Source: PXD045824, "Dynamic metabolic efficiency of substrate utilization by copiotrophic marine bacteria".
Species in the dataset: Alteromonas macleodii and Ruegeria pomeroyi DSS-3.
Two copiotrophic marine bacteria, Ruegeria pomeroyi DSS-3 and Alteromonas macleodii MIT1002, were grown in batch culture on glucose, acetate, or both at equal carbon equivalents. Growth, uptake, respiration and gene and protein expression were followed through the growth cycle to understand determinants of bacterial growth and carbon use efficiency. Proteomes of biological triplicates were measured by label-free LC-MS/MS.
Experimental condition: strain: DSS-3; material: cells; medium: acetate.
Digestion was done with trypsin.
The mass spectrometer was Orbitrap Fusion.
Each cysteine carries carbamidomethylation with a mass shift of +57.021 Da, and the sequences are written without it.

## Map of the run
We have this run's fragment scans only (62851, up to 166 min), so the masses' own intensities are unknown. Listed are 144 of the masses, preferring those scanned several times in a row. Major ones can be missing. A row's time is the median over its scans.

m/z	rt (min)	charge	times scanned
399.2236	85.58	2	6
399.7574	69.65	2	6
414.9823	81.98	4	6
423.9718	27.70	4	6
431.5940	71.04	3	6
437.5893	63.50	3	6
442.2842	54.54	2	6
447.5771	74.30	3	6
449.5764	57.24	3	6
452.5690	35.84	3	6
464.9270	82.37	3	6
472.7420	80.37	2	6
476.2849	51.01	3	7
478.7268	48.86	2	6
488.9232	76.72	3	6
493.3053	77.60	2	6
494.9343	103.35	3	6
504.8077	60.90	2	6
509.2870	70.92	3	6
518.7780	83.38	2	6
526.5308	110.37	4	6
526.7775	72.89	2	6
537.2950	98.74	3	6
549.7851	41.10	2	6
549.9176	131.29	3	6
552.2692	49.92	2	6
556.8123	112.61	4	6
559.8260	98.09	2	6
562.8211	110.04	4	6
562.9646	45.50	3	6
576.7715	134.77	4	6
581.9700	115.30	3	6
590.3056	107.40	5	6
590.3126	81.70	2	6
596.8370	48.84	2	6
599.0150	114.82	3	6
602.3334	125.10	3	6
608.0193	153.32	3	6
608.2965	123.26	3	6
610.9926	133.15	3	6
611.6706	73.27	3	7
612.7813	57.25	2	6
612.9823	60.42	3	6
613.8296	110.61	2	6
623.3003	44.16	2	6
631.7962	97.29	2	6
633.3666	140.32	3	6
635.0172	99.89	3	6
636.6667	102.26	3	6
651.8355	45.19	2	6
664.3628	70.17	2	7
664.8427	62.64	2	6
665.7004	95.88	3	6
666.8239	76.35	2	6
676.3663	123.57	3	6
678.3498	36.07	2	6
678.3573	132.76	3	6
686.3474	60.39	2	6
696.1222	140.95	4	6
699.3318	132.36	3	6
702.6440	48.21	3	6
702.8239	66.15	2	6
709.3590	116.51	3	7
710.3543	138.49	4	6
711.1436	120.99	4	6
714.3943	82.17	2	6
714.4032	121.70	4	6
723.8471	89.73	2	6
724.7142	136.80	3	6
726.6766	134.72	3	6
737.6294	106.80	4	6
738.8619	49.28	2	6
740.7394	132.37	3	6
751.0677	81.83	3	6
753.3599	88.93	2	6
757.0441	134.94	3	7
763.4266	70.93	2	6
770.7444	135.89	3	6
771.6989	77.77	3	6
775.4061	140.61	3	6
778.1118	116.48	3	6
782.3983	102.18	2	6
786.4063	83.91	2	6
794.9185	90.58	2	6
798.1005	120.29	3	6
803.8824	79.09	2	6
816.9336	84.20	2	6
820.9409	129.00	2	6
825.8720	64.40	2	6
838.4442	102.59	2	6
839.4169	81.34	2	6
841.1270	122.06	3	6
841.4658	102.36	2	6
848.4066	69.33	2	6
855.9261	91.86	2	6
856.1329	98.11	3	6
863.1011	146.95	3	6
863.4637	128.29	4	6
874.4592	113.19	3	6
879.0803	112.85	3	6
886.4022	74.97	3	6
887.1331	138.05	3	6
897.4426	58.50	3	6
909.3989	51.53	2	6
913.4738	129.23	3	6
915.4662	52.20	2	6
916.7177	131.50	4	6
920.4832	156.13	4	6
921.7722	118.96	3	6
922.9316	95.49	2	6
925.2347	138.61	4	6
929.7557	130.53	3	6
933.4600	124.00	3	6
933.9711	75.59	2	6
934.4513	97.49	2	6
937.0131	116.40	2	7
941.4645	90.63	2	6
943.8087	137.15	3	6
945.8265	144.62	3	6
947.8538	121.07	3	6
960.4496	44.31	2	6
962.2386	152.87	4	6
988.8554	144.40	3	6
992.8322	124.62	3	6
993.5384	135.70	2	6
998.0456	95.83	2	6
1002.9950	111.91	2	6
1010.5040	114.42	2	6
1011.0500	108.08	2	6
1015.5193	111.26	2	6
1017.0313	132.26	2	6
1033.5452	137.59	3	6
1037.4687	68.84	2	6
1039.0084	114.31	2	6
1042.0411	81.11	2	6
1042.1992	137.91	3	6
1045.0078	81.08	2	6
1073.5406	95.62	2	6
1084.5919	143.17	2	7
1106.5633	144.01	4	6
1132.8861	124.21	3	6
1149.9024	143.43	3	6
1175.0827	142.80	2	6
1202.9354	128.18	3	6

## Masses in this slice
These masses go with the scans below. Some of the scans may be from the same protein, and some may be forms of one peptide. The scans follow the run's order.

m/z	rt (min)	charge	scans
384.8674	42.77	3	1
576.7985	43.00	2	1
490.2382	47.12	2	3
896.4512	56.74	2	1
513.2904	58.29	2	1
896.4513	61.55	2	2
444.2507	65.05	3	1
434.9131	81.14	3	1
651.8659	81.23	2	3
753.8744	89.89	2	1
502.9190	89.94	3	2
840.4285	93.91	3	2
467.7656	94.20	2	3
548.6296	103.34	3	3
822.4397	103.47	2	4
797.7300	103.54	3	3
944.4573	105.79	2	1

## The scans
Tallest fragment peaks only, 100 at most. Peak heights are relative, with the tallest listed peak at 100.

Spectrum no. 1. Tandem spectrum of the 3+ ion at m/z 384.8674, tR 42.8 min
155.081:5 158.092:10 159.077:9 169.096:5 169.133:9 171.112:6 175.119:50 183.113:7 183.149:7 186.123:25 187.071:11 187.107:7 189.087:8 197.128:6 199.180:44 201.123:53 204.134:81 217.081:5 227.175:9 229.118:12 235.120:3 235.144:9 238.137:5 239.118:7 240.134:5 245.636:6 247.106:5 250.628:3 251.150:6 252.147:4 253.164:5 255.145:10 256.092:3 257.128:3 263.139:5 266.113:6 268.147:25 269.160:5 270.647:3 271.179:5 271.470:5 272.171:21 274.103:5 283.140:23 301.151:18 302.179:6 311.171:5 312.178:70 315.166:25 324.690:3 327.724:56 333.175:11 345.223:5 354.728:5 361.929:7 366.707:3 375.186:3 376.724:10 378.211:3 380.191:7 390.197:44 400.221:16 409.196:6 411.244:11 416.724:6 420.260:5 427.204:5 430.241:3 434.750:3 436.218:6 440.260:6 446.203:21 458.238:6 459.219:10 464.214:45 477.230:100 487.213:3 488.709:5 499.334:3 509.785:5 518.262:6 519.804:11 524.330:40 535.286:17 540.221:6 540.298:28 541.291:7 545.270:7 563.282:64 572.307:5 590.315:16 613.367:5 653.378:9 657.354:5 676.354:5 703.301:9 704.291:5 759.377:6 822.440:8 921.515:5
Assignment: DGKYVLSGEGK
Estimated confidence: high
Fragment ions: {"y2": 204.134, "y3": 333.175, "y4": 390.197, "y5": 477.230, "y5++": 239.118, "y6": 590.315, "b3": 301.151, "b4": 464.214, "b5": 563.282, "y2-H2O": 186.123, "y2-NH3": 187.107, "y3-H2O": 315.166, "y5-H2O": 459.219, "y6-H2O": 572.307, "b3-H2O": 283.140, "b4-H2O": 446.203, "b5-H2O": 545.270, "a4": 436.218, "a5": 535.286, "SGE-H2O internal": 256.092, "SGE internal": 274.103}

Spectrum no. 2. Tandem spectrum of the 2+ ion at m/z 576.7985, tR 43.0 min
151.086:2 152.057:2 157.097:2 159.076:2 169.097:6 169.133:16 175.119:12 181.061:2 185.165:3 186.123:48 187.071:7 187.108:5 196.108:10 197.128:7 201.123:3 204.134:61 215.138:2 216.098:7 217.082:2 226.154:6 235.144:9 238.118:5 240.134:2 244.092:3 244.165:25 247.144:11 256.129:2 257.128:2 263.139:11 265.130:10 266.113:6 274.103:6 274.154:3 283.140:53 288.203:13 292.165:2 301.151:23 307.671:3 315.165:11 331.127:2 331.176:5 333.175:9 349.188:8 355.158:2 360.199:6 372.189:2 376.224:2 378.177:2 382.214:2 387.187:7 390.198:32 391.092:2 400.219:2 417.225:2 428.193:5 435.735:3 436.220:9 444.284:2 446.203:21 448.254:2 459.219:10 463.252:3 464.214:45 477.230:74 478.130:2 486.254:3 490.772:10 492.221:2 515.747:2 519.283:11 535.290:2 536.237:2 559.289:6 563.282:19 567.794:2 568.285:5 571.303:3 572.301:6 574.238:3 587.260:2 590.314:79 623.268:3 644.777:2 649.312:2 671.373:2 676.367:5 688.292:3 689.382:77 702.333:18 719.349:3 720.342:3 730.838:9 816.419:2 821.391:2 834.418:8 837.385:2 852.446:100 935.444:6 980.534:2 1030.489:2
The same neutral mass as scan 1, in a different charge state and at about the same time. The peaks in common include scan 1's b3, b4, b5, y2, y3, y4, y5 and y6.
Assignment: DGKYVLSGEGK
Estimated confidence: high
Fragment ions: {"y2": 204.134, "y3": 333.175, "y4": 390.198, "y5": 477.230, "y6": 590.314, "y7": 689.382, "y8": 852.446, "y9": 980.534, "y9++": 490.772, "y10++": 519.283, "b3": 301.151, "b4": 464.214, "b5": 563.282, "b6": 676.367, "y2-H2O": 186.123, "y2-NH3": 187.108, "y3-H2O": 315.165, "y4-H2O": 372.189, "y5-H2O": 459.219, "y6-H2O": 572.301, "y7-H2O": 671.373, "b3-H2O": 283.140, "b4-H2O": 446.203, "a4": 436.220, "a5": 535.290, "precursor-H2O++": 567.794, "precursor-NH3++": 568.285, "GE-CO internal": 159.076, "GE internal": 187.071, "LS internal": 201.123, "YV-CO internal": 235.144, "GEG internal": 244.092, "YV internal": 263.139, "SGE internal": 274.103, "KY internal": 292.165, "SGEG internal": 331.127, "GKY internal": 349.188, "YVL internal": 376.224, "LSGE internal": 387.187, "GKYV internal": 448.254, "YVLS internal": 463.252}

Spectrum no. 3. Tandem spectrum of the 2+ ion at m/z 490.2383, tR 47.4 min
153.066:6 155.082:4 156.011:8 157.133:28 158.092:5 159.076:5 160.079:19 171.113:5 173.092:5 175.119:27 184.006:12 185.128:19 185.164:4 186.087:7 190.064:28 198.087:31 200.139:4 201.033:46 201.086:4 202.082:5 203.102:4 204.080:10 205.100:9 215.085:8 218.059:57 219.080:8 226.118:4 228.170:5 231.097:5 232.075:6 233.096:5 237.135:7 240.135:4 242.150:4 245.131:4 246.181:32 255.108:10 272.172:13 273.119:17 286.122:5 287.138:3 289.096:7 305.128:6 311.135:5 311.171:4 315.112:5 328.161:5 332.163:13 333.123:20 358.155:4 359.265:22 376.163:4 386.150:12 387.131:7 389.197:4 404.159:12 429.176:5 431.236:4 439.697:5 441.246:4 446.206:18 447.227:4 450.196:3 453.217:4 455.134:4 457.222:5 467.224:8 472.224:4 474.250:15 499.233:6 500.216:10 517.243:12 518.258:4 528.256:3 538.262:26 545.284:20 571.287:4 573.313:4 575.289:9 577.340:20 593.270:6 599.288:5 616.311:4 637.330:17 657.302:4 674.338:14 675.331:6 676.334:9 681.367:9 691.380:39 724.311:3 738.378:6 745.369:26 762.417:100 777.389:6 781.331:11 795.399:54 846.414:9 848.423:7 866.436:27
Assignment: GCANSMLVK
Estimated confidence: high
Fragment ions: {"y2": 246.181, "y3": 359.265, "y5": 577.340, "y6": 691.380, "y7": 762.417, "b2": 218.059, "b3": 289.096, "y2-H2O": 228.170, "y8-NH3++": 453.217, "a2": 190.064, "ANS-H2O internal": 255.108, "ANS internal": 273.119, "NSM-H2O internal": 315.112, "SML internal": 332.163, "NSM internal": 333.123, "ANSM internal": 404.159, "NSML internal": 446.206}
Probably mixed in: LAGTVAYER (2+), giving y1 175.119, b2 185.128, b3 242.150, y3 467.224, y4 538.262, y5 637.330, y6 738.378, y7 795.399, y8 866.436

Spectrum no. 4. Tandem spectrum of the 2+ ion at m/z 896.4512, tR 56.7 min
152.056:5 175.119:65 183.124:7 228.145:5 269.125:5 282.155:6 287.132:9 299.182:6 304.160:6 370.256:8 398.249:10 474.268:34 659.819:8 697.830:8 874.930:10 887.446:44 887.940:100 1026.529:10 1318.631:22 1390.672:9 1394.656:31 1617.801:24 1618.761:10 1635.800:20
Assignment: RAAVPSGASTGAYEAVER
Estimated confidence: fairly high
Fragment ions: {"y1": 175.119, "y2": 304.160, "y4": 474.268, "y14": 1394.656, "y14++": 697.830, "y17": 1635.800, "b2": 228.145, "b3": 299.182, "b4": 398.249, "b12": 1026.529, "b14": 1318.631, "b14++": 659.819, "b17": 1617.801, "y2-NH3": 287.132, "y17-NH3": 1618.761, "b3-NH3": 282.155, "a4": 370.256, "precursor-H2O++": 887.446, "precursor-NH3++": 887.940}

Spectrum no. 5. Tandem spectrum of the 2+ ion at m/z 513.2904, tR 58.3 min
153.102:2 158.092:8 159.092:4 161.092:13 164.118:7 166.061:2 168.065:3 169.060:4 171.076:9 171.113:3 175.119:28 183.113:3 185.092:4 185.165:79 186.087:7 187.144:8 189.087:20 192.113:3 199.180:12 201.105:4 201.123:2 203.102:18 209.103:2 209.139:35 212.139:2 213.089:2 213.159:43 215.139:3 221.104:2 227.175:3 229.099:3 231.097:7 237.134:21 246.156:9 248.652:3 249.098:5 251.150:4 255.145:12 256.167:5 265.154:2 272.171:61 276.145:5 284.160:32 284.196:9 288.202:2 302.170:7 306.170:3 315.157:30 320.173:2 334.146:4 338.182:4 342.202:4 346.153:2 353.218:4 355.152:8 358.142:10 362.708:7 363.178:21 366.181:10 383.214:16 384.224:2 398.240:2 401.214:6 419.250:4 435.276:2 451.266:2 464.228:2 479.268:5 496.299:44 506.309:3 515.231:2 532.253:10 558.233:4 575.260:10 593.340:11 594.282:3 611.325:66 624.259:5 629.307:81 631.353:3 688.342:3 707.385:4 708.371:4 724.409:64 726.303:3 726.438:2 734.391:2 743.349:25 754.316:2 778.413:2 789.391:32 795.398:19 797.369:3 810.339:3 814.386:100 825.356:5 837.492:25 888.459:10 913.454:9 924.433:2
Assignment: STIIDIHAR
Estimated confidence: high
Fragment ions: {"y1": 175.119, "y2": 246.156, "y3": 383.214, "y4": 496.299, "y4++": 248.652, "y5": 611.325, "y5++": 306.170, "y6": 724.409, "y6++": 362.708, "y7": 837.492, "y7++": 419.250, "b2": 189.087, "b3": 302.170, "y1-NH3": 158.092, "y4-NH3": 479.268, "y6-NH3": 707.385, "b2-H2O": 171.076, "b3-H2O": 284.160, "a2": 161.092, "IID internal": 342.202}
Probably mixed in: LVANPMEPR (2+), giving b2 213.159, y2 272.171, b3 284.196, b4 398.240, y3 401.214, y4 532.253, y5 629.307, y6 743.349, y7 814.386, y8 913.454

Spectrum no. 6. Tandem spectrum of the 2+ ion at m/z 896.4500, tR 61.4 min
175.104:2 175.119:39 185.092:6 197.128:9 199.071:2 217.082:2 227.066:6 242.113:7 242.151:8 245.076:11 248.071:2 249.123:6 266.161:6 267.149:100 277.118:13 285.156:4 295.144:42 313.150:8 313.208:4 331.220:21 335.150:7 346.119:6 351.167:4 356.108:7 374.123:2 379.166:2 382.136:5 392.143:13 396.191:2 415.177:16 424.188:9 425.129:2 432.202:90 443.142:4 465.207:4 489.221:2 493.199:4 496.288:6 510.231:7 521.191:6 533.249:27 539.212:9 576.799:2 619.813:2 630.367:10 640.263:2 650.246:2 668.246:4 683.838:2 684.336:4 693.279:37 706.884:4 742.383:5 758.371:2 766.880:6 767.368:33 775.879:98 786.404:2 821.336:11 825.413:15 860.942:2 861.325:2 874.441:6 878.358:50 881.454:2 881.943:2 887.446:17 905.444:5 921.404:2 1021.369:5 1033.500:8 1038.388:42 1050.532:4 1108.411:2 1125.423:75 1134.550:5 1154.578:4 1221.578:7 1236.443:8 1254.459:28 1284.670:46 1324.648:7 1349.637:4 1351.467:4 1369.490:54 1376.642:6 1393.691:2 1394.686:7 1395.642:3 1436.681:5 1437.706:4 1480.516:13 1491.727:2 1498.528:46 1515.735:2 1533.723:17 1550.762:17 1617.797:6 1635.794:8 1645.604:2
Assignment: AAVPSGASTGAYEAVERR
Estimated confidence: high
Fragment ions: {"y1": 175.119, "y2": 331.220, "y5": 630.367, "y9": 1050.532, "y11++": 619.813, "y13++": 683.838, "y15": 1550.762, "y15++": 775.879, "y16++": 825.413, "y17++": 860.942, "b3": 242.151, "b9": 742.383, "b12": 1033.500, "b17": 1617.797, "y2-H2O": 313.208, "y7-NH3": 905.444, "y10-NH3": 1134.550, "y11-NH3": 1221.578, "y13-NH3": 1349.637, "y14-NH3": 1436.681, "y15-NH3": 1533.723, "y15-H2O++": 766.880, "y15-NH3++": 767.368, "precursor-H2O++": 887.446, "PSG internal": 242.113, "PSGA internal": 313.150}
Probably mixed in: FFEDESCGQCTPCR (2+), giving b2 295.144, y2 335.150, b3 424.188, y3 432.202, y4 533.249, b4 539.212, y5 693.279, y6 821.336, y7 878.358, y8 1038.388, y9 1125.423, y11 1369.490, y12 1498.528, y13 1645.604

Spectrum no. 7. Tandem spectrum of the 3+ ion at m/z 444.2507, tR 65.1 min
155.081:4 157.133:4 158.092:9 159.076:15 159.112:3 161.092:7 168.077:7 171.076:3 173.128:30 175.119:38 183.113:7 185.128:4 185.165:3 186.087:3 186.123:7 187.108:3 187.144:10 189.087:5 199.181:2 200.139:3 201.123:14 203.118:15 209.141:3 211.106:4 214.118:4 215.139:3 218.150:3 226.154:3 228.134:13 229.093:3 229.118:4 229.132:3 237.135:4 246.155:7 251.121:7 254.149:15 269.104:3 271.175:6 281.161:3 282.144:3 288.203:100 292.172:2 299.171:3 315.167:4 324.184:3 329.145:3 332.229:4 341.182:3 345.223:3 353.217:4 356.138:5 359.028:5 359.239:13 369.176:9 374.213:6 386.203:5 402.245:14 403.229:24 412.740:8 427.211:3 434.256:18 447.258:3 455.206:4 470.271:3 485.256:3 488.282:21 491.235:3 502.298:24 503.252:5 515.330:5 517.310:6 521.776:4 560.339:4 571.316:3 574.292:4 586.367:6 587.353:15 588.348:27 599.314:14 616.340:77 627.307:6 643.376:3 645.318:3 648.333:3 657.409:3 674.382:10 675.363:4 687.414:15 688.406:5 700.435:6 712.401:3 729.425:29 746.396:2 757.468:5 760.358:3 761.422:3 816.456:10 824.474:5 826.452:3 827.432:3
Assignment: VNQIGSLTETLR
Estimated confidence: low
Fragment ions: {"y1": 175.119, "y2": 288.203, "y11++": 616.340, "b2": 214.118, "b6": 599.314, "b7": 712.401, "y1-NH3": 158.092, "y2-NH3": 271.175, "a2": 186.123, "a6": 571.316, "QIG internal": 299.171, "QIGS internal": 386.203}
Probably mixed in: STVSMHVASALAR (3+), giving b2 189.087, y2 246.155, y3 359.239, y5 517.310, y6 588.348, y7 687.414, y8 824.474

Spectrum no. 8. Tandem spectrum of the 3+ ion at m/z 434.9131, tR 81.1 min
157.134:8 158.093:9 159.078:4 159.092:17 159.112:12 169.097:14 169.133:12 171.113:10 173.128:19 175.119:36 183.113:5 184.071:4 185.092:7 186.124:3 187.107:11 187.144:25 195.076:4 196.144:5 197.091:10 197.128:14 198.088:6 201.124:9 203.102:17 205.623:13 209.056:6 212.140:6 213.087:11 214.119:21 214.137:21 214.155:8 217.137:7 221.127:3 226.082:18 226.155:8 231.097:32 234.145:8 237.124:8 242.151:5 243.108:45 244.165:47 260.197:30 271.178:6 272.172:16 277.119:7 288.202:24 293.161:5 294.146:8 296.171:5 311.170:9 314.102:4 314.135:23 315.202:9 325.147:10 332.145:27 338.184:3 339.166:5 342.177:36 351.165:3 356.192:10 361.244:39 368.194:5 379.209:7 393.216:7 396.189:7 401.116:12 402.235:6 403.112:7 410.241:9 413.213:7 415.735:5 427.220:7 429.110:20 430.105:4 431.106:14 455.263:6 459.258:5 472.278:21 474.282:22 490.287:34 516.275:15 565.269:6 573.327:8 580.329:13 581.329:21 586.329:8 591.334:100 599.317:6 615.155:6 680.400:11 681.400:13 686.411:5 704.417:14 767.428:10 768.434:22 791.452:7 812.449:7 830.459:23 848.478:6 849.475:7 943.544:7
Assignment: VNQIGSLTETLK
Estimated confidence: high
Fragment ions: {"y2": 260.197, "y3": 361.244, "y4": 490.287, "y5": 591.334, "y5++": 296.171, "y6": 704.417, "y7": 791.452, "y8": 848.478, "b2": 214.119, "b3": 342.177, "b4": 455.263, "b6": 599.317, "y4-H2O": 472.278, "y5-H2O": 573.327, "y6-H2O": 686.411, "y8-H2O": 830.459, "y8-H2O++": 415.735, "y9-H2O": 943.544, "b2-NH3": 197.091, "b3-NH3": 325.147, "a2": 186.124, "TET-H2O internal": 314.135, "TET internal": 332.145, "NQI internal": 356.192, "NQIG internal": 413.213}

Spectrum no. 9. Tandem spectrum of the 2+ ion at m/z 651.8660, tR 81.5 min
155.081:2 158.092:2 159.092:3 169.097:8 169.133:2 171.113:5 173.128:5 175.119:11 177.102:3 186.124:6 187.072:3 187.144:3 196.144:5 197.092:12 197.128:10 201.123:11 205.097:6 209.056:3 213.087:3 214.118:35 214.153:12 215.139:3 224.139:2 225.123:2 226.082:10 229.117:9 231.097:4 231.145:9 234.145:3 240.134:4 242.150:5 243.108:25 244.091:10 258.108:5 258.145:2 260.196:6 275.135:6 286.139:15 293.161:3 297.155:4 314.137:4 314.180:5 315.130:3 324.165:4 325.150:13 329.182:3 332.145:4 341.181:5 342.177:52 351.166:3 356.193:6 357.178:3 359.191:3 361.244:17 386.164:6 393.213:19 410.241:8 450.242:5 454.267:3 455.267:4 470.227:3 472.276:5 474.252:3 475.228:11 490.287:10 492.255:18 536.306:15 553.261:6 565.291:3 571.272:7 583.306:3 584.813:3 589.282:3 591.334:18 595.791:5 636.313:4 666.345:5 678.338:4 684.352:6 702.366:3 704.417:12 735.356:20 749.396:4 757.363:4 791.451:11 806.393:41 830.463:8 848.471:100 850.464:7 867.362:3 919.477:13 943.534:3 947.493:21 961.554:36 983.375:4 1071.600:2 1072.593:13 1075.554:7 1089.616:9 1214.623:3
The same neutral mass as scan 8, at another charge and at about the same time. The peaks in common include that scan's b3, y2, y3, y4, y5, y6, y7 and y8.
Assignment: VNQIGSLTETLK
Estimated confidence: high
Fragment ions: {"y2": 260.196, "y3": 361.244, "y4": 490.287, "y5": 591.334, "y6": 704.417, "y7": 791.451, "y8": 848.471, "y9": 961.554, "y10": 1089.616, "b2": 214.118, "b3": 342.177, "y4-H2O": 472.276, "y8-H2O": 830.463, "y10-H2O": 1071.600, "y10-NH3": 1072.593, "y10-H2O++": 536.306, "b2-NH3": 197.092, "b3-H2O": 324.165, "b3-NH3": 325.150, "a2": 186.124, "a3": 314.180, "IG internal": 171.113, "SL-CO internal": 173.128, "LT-CO internal": 187.144, "LT-H2O internal": 197.128, "SL internal": 201.123, "TE-H2O internal": 213.087, "QI-CO internal": 214.153, "LT internal": 215.139, "TE internal": 231.097, "IGS-H2O internal": 240.134, "QI internal": 242.150, "NQ internal": 243.108, "IGS internal": 258.145, "TET-H2O internal": 314.137, "TET internal": 332.145, "NQI internal": 356.193, "GSLT internal": 359.191}
Probably mixed in: VEGAPTLADFQR (2+), giving y1 175.119, b2 229.117, b3 286.139, b4 357.178, y3 450.242, y5 636.313, y6 749.396, y8 947.493, y10 1075.554

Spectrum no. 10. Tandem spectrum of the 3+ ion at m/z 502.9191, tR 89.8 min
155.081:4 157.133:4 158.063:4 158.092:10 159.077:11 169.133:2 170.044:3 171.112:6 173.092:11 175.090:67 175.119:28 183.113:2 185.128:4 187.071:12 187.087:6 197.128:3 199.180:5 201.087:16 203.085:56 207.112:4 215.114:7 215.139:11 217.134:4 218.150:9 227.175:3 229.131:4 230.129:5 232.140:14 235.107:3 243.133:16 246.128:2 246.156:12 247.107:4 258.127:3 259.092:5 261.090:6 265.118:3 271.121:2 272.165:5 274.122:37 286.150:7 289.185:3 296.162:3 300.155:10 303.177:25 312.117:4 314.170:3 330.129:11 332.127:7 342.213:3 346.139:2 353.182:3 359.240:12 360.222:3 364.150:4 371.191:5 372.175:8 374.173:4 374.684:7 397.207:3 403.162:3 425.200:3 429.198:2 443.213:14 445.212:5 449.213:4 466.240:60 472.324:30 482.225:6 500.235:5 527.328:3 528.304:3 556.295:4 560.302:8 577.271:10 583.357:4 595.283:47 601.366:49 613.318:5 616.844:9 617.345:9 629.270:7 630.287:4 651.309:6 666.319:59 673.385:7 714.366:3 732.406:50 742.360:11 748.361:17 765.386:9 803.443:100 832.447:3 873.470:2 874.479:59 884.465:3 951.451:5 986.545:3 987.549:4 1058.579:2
Assignment: IEEALGEVAEYAGR
Estimated confidence: high
Fragment ions: {"y1": 175.119, "y2": 232.140, "y3": 303.177, "y4": 466.240, "y5": 595.283, "y6": 666.319, "y7": 765.386, "y9": 951.451, "b2": 243.133, "b3": 372.175, "b4": 443.213, "b5": 556.295, "b6": 613.318, "b7": 742.360, "y1-NH3": 158.092, "y2-NH3": 215.114, "y3-NH3": 286.150, "y4-NH3": 449.213, "y5-H2O": 577.271, "y7-NH3": 748.361, "y7-NH3++": 374.684, "b4-H2O": 425.200, "a2": 215.139, "a5": 528.304, "a7": 714.366, "EAL-H2O internal": 296.162, "LGE internal": 300.155, "EEA-H2O internal": 312.117, "EAL internal": 314.170, "EEA internal": 330.129, "AEY-H2O internal": 346.139, "AEY internal": 364.150, "EALG internal": 371.191, "EVAE internal": 429.198}
Probably mixed in: MAAMELLAR (2+), giving b2 203.085, y2 246.156, b3 274.122, y3 359.240, y4 472.324, y5 601.366, y6 732.406, y7 803.443, y8 874.479

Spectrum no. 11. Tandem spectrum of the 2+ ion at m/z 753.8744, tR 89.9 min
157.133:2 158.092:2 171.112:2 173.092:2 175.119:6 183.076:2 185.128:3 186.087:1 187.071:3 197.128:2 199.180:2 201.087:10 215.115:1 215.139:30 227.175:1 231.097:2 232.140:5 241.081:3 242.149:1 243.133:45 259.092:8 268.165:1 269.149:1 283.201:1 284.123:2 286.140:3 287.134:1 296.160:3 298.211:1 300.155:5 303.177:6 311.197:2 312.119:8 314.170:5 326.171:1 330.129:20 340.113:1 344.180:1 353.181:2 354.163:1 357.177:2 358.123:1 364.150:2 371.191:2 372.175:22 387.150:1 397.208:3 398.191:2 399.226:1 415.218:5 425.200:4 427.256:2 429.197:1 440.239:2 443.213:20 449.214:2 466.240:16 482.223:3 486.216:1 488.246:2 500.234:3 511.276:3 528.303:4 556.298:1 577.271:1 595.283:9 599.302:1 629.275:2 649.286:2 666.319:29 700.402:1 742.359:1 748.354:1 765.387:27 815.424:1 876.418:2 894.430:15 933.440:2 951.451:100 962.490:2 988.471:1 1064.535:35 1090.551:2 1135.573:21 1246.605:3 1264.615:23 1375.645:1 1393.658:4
Same neutral mass as scan 10, at another charge and at about the same time. Recurring here: scan 10's y1, y2, y3, y4, y5, y6, y7 and y9.
Assignment: IEEALGEVAEYAGR
Estimated confidence: high
Fragment ions: {"y1": 175.119, "y2": 232.140, "y3": 303.177, "y4": 466.240, "y5": 595.283, "y6": 666.319, "y7": 765.387, "y8": 894.430, "y9": 951.451, "y10": 1064.535, "y11": 1135.573, "y12": 1264.615, "y13": 1393.658, "b2": 243.133, "b3": 372.175, "b4": 443.213, "b5": 556.298, "b7": 742.359, "y1-NH3": 158.092, "y2-NH3": 215.115, "y4-NH3": 449.214, "y5-H2O": 577.271, "y6-NH3": 649.286, "y7-NH3": 748.354, "y8-H2O": 876.418, "y9-H2O": 933.440, "y12-H2O": 1246.605, "y13-H2O": 1375.645, "b3-H2O": 354.163, "b4-H2O": 425.200, "a2": 215.139, "a3": 344.180, "a4": 415.218, "a5": 528.303, "AL-CO internal": 157.133, "LG internal": 171.112, "EA-CO internal": 173.092, "EA-H2O internal": 183.076, "AL internal": 185.128, "GE internal": 187.071, "EA internal": 201.087, "EE-CO internal": 231.097, "EE-H2O internal": 241.081, "ALG internal": 242.149, "EE internal": 259.092, "GEV internal": 286.140, "EAL-H2O internal": 296.160, "LGE internal": 300.155, "EEA-H2O internal": 312.119, "EAL internal": 314.170, "EEA internal": 330.129, "GEVA internal": 357.177, "AEY internal": 364.150, "EALG internal": 371.191, "LGEV internal": 399.226, "EVAE internal": 429.197}
Probably mixed in: ANTMQFDLVSPER (2+), giving b2 186.087, b3 287.134, y4 488.246, y6 700.402, y7 815.424, y8 962.490, y9 1090.551

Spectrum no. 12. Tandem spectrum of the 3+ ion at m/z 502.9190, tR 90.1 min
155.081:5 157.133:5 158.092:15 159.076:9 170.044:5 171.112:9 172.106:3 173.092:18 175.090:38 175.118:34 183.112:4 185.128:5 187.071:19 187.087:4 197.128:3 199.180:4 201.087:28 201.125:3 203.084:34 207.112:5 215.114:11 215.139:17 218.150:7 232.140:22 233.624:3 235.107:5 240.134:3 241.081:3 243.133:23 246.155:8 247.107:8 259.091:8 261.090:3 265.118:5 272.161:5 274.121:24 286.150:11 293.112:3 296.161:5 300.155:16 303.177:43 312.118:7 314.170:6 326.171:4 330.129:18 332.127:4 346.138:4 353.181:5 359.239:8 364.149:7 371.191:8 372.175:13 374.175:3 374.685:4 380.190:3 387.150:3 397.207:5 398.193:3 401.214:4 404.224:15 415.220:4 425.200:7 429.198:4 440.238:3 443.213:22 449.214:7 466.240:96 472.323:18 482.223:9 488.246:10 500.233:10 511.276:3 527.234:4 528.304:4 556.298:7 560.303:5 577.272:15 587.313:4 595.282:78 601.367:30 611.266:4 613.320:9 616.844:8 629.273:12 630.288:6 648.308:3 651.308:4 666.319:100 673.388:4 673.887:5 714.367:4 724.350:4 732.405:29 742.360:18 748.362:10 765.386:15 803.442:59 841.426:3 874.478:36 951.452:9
The same precursor as scan 10 and at about the same time. The peaks in common include that scan's y1, y2, y3, y4, y5, y6, y7 and y9.
Assignment: IEEALGEVAEYAGR
Estimated confidence: high
Fragment ions: {"y1": 175.118, "y2": 232.140, "y3": 303.177, "y4": 466.240, "y4++": 233.624, "y5": 595.282, "y6": 666.319, "y7": 765.386, "y9": 951.452, "b2": 243.133, "b3": 372.175, "b4": 443.213, "b5": 556.298, "b6": 613.320, "b7": 742.360, "b8": 841.426, "y1-NH3": 158.092, "y2-NH3": 215.114, "y3-NH3": 286.150, "y4-NH3": 449.214, "y5-H2O": 577.272, "y6-H2O": 648.308, "y7-NH3": 748.362, "y7-NH3++": 374.685, "b4-H2O": 425.200, "b7-H2O": 724.350, "a2": 215.139, "a4": 415.220, "a5": 528.304, "a7": 714.367, "AL-CO internal": 157.133, "GE-CO internal": 159.076, "LG internal": 171.112, "EA-CO internal": 173.092, "AL internal": 185.128, "GE internal": 187.071, "EA internal": 201.087, "YA-CO internal": 207.112, "YA internal": 235.107, "EE-H2O internal": 241.081, "EE internal": 259.091, "EY-CO internal": 265.118, "EY internal": 293.112, "EAL-H2O internal": 296.161, "LGE internal": 300.155, "EEA-H2O internal": 312.118, "EAL internal": 314.170, "EEA internal": 330.129, "AEY-H2O internal": 346.138, "AEY internal": 364.149, "EALG internal": 371.191, "EVAE internal": 429.198}
Probably mixed in: MAAMELLAR (2+), giving b2 203.084, y2 246.155, b3 274.121, y3 359.239, y4 472.323, y5 601.367, y6 732.405, y7 803.442, y8 874.478

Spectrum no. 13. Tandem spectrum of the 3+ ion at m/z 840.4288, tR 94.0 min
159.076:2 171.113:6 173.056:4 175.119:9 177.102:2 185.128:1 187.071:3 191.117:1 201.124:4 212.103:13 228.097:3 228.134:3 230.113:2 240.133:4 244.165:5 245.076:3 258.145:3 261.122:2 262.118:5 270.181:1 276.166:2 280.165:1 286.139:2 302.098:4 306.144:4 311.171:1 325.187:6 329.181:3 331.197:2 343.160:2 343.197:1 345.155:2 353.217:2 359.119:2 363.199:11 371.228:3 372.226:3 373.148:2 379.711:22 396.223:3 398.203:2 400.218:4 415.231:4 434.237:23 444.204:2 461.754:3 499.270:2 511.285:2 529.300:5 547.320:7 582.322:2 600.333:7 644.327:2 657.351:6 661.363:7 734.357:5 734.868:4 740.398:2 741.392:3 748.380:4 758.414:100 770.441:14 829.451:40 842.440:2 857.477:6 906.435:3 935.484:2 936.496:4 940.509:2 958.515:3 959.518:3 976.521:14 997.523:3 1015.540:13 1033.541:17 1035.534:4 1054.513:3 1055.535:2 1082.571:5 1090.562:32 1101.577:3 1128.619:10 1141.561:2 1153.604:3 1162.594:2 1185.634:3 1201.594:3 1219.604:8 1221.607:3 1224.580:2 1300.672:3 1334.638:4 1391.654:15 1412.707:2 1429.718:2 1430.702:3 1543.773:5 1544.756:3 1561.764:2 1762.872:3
Assignment: KELSAAGLSTGIGDEGGFAPNIASTR
Estimated confidence: high
Fragment ions: {"y1": 175.119, "y2": 276.166, "y3": 363.199, "y4": 434.237, "y5": 547.320, "y6": 661.363, "y7": 758.414, "y7++": 379.711, "y8": 829.451, "y8++": 415.231, "y9": 976.521, "y10": 1033.541, "y11": 1090.562, "y12": 1219.604, "y13": 1334.638, "y14": 1391.654, "y16": 1561.764, "b2": 258.145, "b3": 371.228, "b5": 529.300, "b6": 600.333, "b7": 657.351, "b7++": 329.181, "b8": 770.441, "b9": 857.477, "b10": 958.515, "b11": 1015.540, "b12": 1128.619, "b13": 1185.634, "b14": 1300.672, "b15": 1429.718, "b17": 1543.773, "y6-NH3": 644.327, "y7-H2O": 740.398, "y7-NH3": 741.392, "y12-H2O": 1201.594, "b2-H2O": 240.133, "b3-H2O": 353.217, "b5-H2O": 511.285, "b6-H2O": 582.322, "b10-H2O": 940.509, "b11-H2O": 997.523, "b11-H2O++": 499.270, "b15-NH3": 1412.707, "b16-H2O++": 734.868, "SA internal": 159.076, "GL internal": 171.113, "GD internal": 173.056, "IA internal": 185.128, "EG internal": 187.071, "LS internal": 201.124, "PN internal": 212.103, "NI internal": 228.134, "SAA internal": 230.113, "DE internal": 245.076, "GGF internal": 262.118, "IGD internal": 286.139, "GDE internal": 302.098, "PNI internal": 325.187, "GIGD internal": 343.160, "LSAA internal": 343.197, "GDEG internal": 359.119, "APNI internal": 396.223, "b10 isotope": 959.518}

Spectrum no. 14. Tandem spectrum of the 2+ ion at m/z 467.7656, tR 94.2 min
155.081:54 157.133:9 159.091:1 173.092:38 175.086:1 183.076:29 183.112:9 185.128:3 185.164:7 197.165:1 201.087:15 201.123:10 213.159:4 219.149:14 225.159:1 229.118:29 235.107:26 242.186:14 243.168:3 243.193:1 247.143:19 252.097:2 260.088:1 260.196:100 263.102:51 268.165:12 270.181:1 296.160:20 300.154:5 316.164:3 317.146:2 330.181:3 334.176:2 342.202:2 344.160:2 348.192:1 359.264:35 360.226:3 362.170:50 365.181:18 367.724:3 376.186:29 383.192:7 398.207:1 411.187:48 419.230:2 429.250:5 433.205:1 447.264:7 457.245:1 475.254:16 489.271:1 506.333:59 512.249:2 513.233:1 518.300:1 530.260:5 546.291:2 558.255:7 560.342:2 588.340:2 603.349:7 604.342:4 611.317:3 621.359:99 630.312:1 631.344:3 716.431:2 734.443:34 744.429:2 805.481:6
Assignment: EALDFVLK
Estimated confidence: high
Fragment ions: {"y2": 260.196, "y3": 359.264, "y4": 506.333, "y5": 621.359, "y6": 734.443, "y6++": 367.724, "y7": 805.481, "b2": 201.087, "y2-H2O": 242.186, "y2-NH3": 243.168, "y5-H2O": 603.349, "y6-H2O": 716.431, "b2-H2O": 183.076, "b3-H2O": 296.160, "b4-H2O": 411.187, "b5-H2O": 558.255, "a2": 173.092, "AL-CO internal": 157.133, "AL internal": 185.128, "VL-CO internal": 185.164, "LD-CO internal": 201.123, "VL internal": 213.159, "FV-CO internal": 219.149, "LD internal": 229.118, "DF-CO internal": 235.107, "FV internal": 247.143, "DF internal": 263.102, "ALD internal": 300.154, "FVL internal": 360.226, "DFV internal": 362.170, "LDF internal": 376.186, "LDFV internal": 475.254}

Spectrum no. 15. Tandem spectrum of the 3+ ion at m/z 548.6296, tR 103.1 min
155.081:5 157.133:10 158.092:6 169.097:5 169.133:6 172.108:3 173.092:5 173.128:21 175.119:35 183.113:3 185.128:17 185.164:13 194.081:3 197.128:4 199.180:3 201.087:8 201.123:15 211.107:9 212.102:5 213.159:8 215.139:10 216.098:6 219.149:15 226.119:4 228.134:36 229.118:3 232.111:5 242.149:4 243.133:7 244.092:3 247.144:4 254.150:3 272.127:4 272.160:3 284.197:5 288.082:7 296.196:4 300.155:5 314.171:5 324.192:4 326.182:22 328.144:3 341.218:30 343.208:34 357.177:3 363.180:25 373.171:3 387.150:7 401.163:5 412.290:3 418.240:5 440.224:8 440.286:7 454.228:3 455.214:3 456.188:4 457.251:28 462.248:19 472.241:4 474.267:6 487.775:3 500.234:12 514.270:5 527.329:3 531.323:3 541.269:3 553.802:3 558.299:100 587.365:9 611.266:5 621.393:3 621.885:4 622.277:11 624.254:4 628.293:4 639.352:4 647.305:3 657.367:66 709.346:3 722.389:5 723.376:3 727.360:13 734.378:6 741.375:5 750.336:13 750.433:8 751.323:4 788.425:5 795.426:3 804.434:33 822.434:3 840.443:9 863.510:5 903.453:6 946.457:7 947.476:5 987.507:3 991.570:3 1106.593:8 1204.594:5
Assignment: VQLVGDDLFVTNPAR
Estimated confidence: high
Fragment ions: {"y1": 175.119, "y3": 343.208, "y3++": 172.108, "y4": 457.251, "y5": 558.299, "y6": 657.367, "y7": 804.434, "y11": 1204.594, "b2": 228.134, "b3": 341.218, "b4": 440.286, "b7": 727.360, "b8": 840.443, "b9": 987.507, "y1-NH3": 158.092, "y3-NH3": 326.182, "y4-NH3": 440.224, "y5-NH3": 541.269, "y6-H2O": 639.352, "b2-NH3": 211.107, "b3-NH3": 324.192, "b7-H2O": 709.346, "b8-H2O": 822.434, "a4": 412.290, "PA internal": 169.097, "VT-CO internal": 173.128, "VT-H2O internal": 183.113, "LV-CO internal": 185.164, "VT internal": 201.123, "NP internal": 212.102, "LV internal": 213.159, "TN internal": 216.098, "FV-CO internal": 219.149, "DL internal": 229.118, "QL internal": 242.149, "FV internal": 247.144, "GDD internal": 288.082, "VGDD internal": 387.150, "GDDL internal": 401.163}

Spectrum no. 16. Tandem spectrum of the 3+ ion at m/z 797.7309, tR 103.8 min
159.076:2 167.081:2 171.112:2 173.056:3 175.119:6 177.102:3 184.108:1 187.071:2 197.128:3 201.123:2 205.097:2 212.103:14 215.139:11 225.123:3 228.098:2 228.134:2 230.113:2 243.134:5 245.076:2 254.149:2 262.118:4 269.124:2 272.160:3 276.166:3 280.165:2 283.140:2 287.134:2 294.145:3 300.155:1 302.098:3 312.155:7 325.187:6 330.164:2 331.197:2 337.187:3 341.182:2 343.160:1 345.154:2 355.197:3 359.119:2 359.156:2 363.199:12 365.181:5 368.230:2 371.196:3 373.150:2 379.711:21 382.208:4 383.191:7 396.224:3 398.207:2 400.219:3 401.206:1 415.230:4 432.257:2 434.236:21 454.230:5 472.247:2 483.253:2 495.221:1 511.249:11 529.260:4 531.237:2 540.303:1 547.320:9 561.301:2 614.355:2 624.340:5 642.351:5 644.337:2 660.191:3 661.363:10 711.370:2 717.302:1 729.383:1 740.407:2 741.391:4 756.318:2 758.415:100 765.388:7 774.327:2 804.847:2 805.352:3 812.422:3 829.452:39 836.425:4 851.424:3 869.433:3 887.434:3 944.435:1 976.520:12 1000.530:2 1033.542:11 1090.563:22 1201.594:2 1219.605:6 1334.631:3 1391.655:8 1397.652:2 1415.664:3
Compared with scan 13, the neutral mass is about 128.09 Da lighter. Shared peaks include that scan's y8, y8++, y9, y10, y11, y12, y13 and y14. Moved by the same mass: that scan's b3 to 243.134 (b2 here), b5 to 401.206 (b4 here), b7 to 529.260 (b6 here), b8 to 642.351 (b7 here), b9 to 729.383 (b8 here).
Assignment: ELSAAGLSTGIGDEGGFAPNIASTR
Estimated confidence: high
Fragment ions: {"y1": 175.119, "y2": 276.166, "y3": 363.199, "y4": 434.236, "y5": 547.320, "y6": 661.363, "y7": 758.415, "y7++": 379.711, "y8": 829.452, "y8++": 415.230, "y9": 976.520, "y10": 1033.542, "y11": 1090.563, "y12": 1219.605, "y13": 1334.631, "y14": 1391.655, "b2": 243.134, "b3": 330.164, "b4": 401.206, "b6": 529.260, "b7": 642.351, "b8": 729.383, "b11": 1000.530, "b16": 1415.664, "y6-NH3": 644.337, "y7-H2O": 740.407, "y7-NH3": 741.391, "y7-NH3++": 371.196, "y12-H2O": 1201.594, "b2-H2O": 225.123, "b3-H2O": 312.155, "b4-H2O": 383.191, "b5-H2O": 454.230, "b6-H2O": 511.249, "b7-H2O": 624.340, "b8-H2O": 711.370, "b9-H2O": 812.422, "b10-H2O": 869.433, "b16-H2O": 1397.652, "a2": 215.139, "a7": 614.355, "SA internal": 159.076, "GL internal": 171.112, "GD internal": 173.056, "GF-CO internal": 177.102, "PN-CO internal": 184.108, "EG internal": 187.071, "LS internal": 201.123, "GF internal": 205.097, "PN internal": 212.103, "NI internal": 228.134, "SAA internal": 230.113, "DE internal": 245.076, "LSA-H2O internal": 254.149, "GGF internal": 262.118, "LSA internal": 272.160, "APN internal": 283.140, "SAAG internal": 287.134, "GDE internal": 302.098, "PNI internal": 325.187, "GIGD internal": 343.160, "GDEG internal": 359.119, "APNI internal": 396.224, "PNIAS internal": 483.253}

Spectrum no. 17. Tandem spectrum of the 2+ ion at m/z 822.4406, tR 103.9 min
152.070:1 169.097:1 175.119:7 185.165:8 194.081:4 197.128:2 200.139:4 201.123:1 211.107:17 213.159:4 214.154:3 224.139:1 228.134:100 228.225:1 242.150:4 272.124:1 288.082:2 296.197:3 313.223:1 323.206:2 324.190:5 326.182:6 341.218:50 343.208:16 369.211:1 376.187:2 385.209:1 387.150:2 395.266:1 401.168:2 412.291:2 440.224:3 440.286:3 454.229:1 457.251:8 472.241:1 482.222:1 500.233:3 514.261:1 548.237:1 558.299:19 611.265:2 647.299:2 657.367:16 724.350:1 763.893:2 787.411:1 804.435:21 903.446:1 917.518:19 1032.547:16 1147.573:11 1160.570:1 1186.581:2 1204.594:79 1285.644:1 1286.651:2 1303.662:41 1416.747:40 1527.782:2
Same neutral mass as scan 15, at another charge. Shared peaks include that scan's b4, y1, y3, y4, y5, y6, y7 and y11.
Assignment: VQLVGDDLFVTNPAR
Estimated confidence: high
Fragment ions: {"y1": 175.119, "y3": 343.208, "y4": 457.251, "y5": 558.299, "y6": 657.367, "y7": 804.435, "y8": 917.518, "y9": 1032.547, "y10": 1147.573, "y11": 1204.594, "y12": 1303.662, "y13": 1416.747, "b2": 228.134, "b3": 341.218, "b4": 440.286, "y3-NH3": 326.182, "y4-NH3": 440.224, "y7-NH3": 787.411, "y11-H2O": 1186.581, "y12-H2O": 1285.644, "y14-NH3": 1527.782, "y14-H2O++": 763.893, "b2-NH3": 211.107, "b3-H2O": 323.206, "b3-NH3": 324.190, "a2": 200.139, "a3": 313.223, "a4": 412.291, "PA internal": 169.097, "LV-CO internal": 185.165, "VT internal": 201.123, "LV internal": 213.159, "QL-CO internal": 214.154, "QL internal": 242.150, "VGD internal": 272.124, "GDD internal": 288.082, "DLF internal": 376.187, "LVGD internal": 385.209, "VGDD internal": 387.150, "GDDL internal": 401.168}

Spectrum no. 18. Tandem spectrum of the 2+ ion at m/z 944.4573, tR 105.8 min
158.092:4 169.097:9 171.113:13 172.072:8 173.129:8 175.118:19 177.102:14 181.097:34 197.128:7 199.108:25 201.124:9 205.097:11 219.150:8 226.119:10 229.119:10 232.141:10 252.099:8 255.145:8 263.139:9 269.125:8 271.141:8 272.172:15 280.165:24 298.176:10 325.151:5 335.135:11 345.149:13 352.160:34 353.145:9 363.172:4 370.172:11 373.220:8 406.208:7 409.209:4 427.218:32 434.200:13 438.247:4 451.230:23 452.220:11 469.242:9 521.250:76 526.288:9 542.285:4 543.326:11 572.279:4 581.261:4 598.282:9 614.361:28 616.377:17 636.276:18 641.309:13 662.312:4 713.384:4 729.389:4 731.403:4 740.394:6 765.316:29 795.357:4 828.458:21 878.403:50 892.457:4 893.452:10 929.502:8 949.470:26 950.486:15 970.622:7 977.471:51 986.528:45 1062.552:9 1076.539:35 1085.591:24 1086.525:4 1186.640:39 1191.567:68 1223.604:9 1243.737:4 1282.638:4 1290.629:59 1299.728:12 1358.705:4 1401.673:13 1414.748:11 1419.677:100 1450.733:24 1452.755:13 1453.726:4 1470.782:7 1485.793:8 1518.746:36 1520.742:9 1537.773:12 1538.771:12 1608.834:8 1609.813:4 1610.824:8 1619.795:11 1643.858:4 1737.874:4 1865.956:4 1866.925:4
Assignment: GNPTVEVDVVLEDGTMGR
Estimated confidence: high
Fragment ions: {"y1": 175.118, "y2": 232.141, "y5": 521.250, "y6": 636.276, "y7": 765.316, "y8": 878.403, "y9": 977.471, "y10": 1076.539, "y11": 1191.567, "y12": 1290.629, "y13": 1419.677, "y14": 1518.746, "y15": 1619.795, "b2": 172.072, "b3": 269.125, "b4": 370.172, "b5": 469.242, "b6": 598.282, "y1-NH3": 158.092, "y13-H2O": 1401.673, "b3-NH3": 252.099, "b4-H2O": 352.160, "b4-NH3": 353.145, "b5-H2O": 451.230, "b6-NH3": 581.261, "b8-NH3": 795.357, "PT-CO internal": 171.113, "TV-CO internal": 173.129, "PT-H2O internal": 181.097, "PT internal": 199.108, "TV internal": 201.124, "VE internal": 229.119, "PTV-H2O internal": 280.165, "PTV internal": 298.176, "PTVE internal": 427.218, "PTVEV internal": 526.288}

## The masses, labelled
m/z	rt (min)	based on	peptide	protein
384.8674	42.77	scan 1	DGKYVLSGEGK	eno
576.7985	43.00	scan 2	DGKYVLSGEGK	eno
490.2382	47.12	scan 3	GCANSMLVK	eno
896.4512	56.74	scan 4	RAAVPSGASTGAYEAVER	eno
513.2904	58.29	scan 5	STIIDIHAR	eno
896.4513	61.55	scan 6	AAVPSGASTGAYEAVERR	eno
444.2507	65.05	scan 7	VNQIGSLTETLR (only a guess)	a variant or close relative of eno, if the peptide is right
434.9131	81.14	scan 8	VNQIGSLTETLK	eno
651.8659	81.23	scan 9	VNQIGSLTETLK	eno
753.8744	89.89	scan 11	IEEALGEVAEYAGR	eno
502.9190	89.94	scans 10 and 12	IEEALGEVAEYAGR	eno
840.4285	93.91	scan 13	KELSAAGLSTGIGDEGGFAPNIASTR	eno
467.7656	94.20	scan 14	EALDFVLK	eno
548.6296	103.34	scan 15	VQLVGDDLFVTNPAR	eno
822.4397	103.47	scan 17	VQLVGDDLFVTNPAR	eno
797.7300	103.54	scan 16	ELSAAGLSTGIGDEGGFAPNIASTR	eno
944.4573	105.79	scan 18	GNPTVEVDVVLEDGTMGR	eno

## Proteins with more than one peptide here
- Scans 1, 2, 3, 4, 5, 6, 8, 9, 10, 11, 12, 13, 14, 15, 16, 17 and 18: 12 peptides of Enolase (eno, Q5LQL4). These scans cover residues 2-10, 17-52, 191-224, 251-261, 307-321, 329-349 and 407-420 of its 425 residues. Scan 7 may belong here too.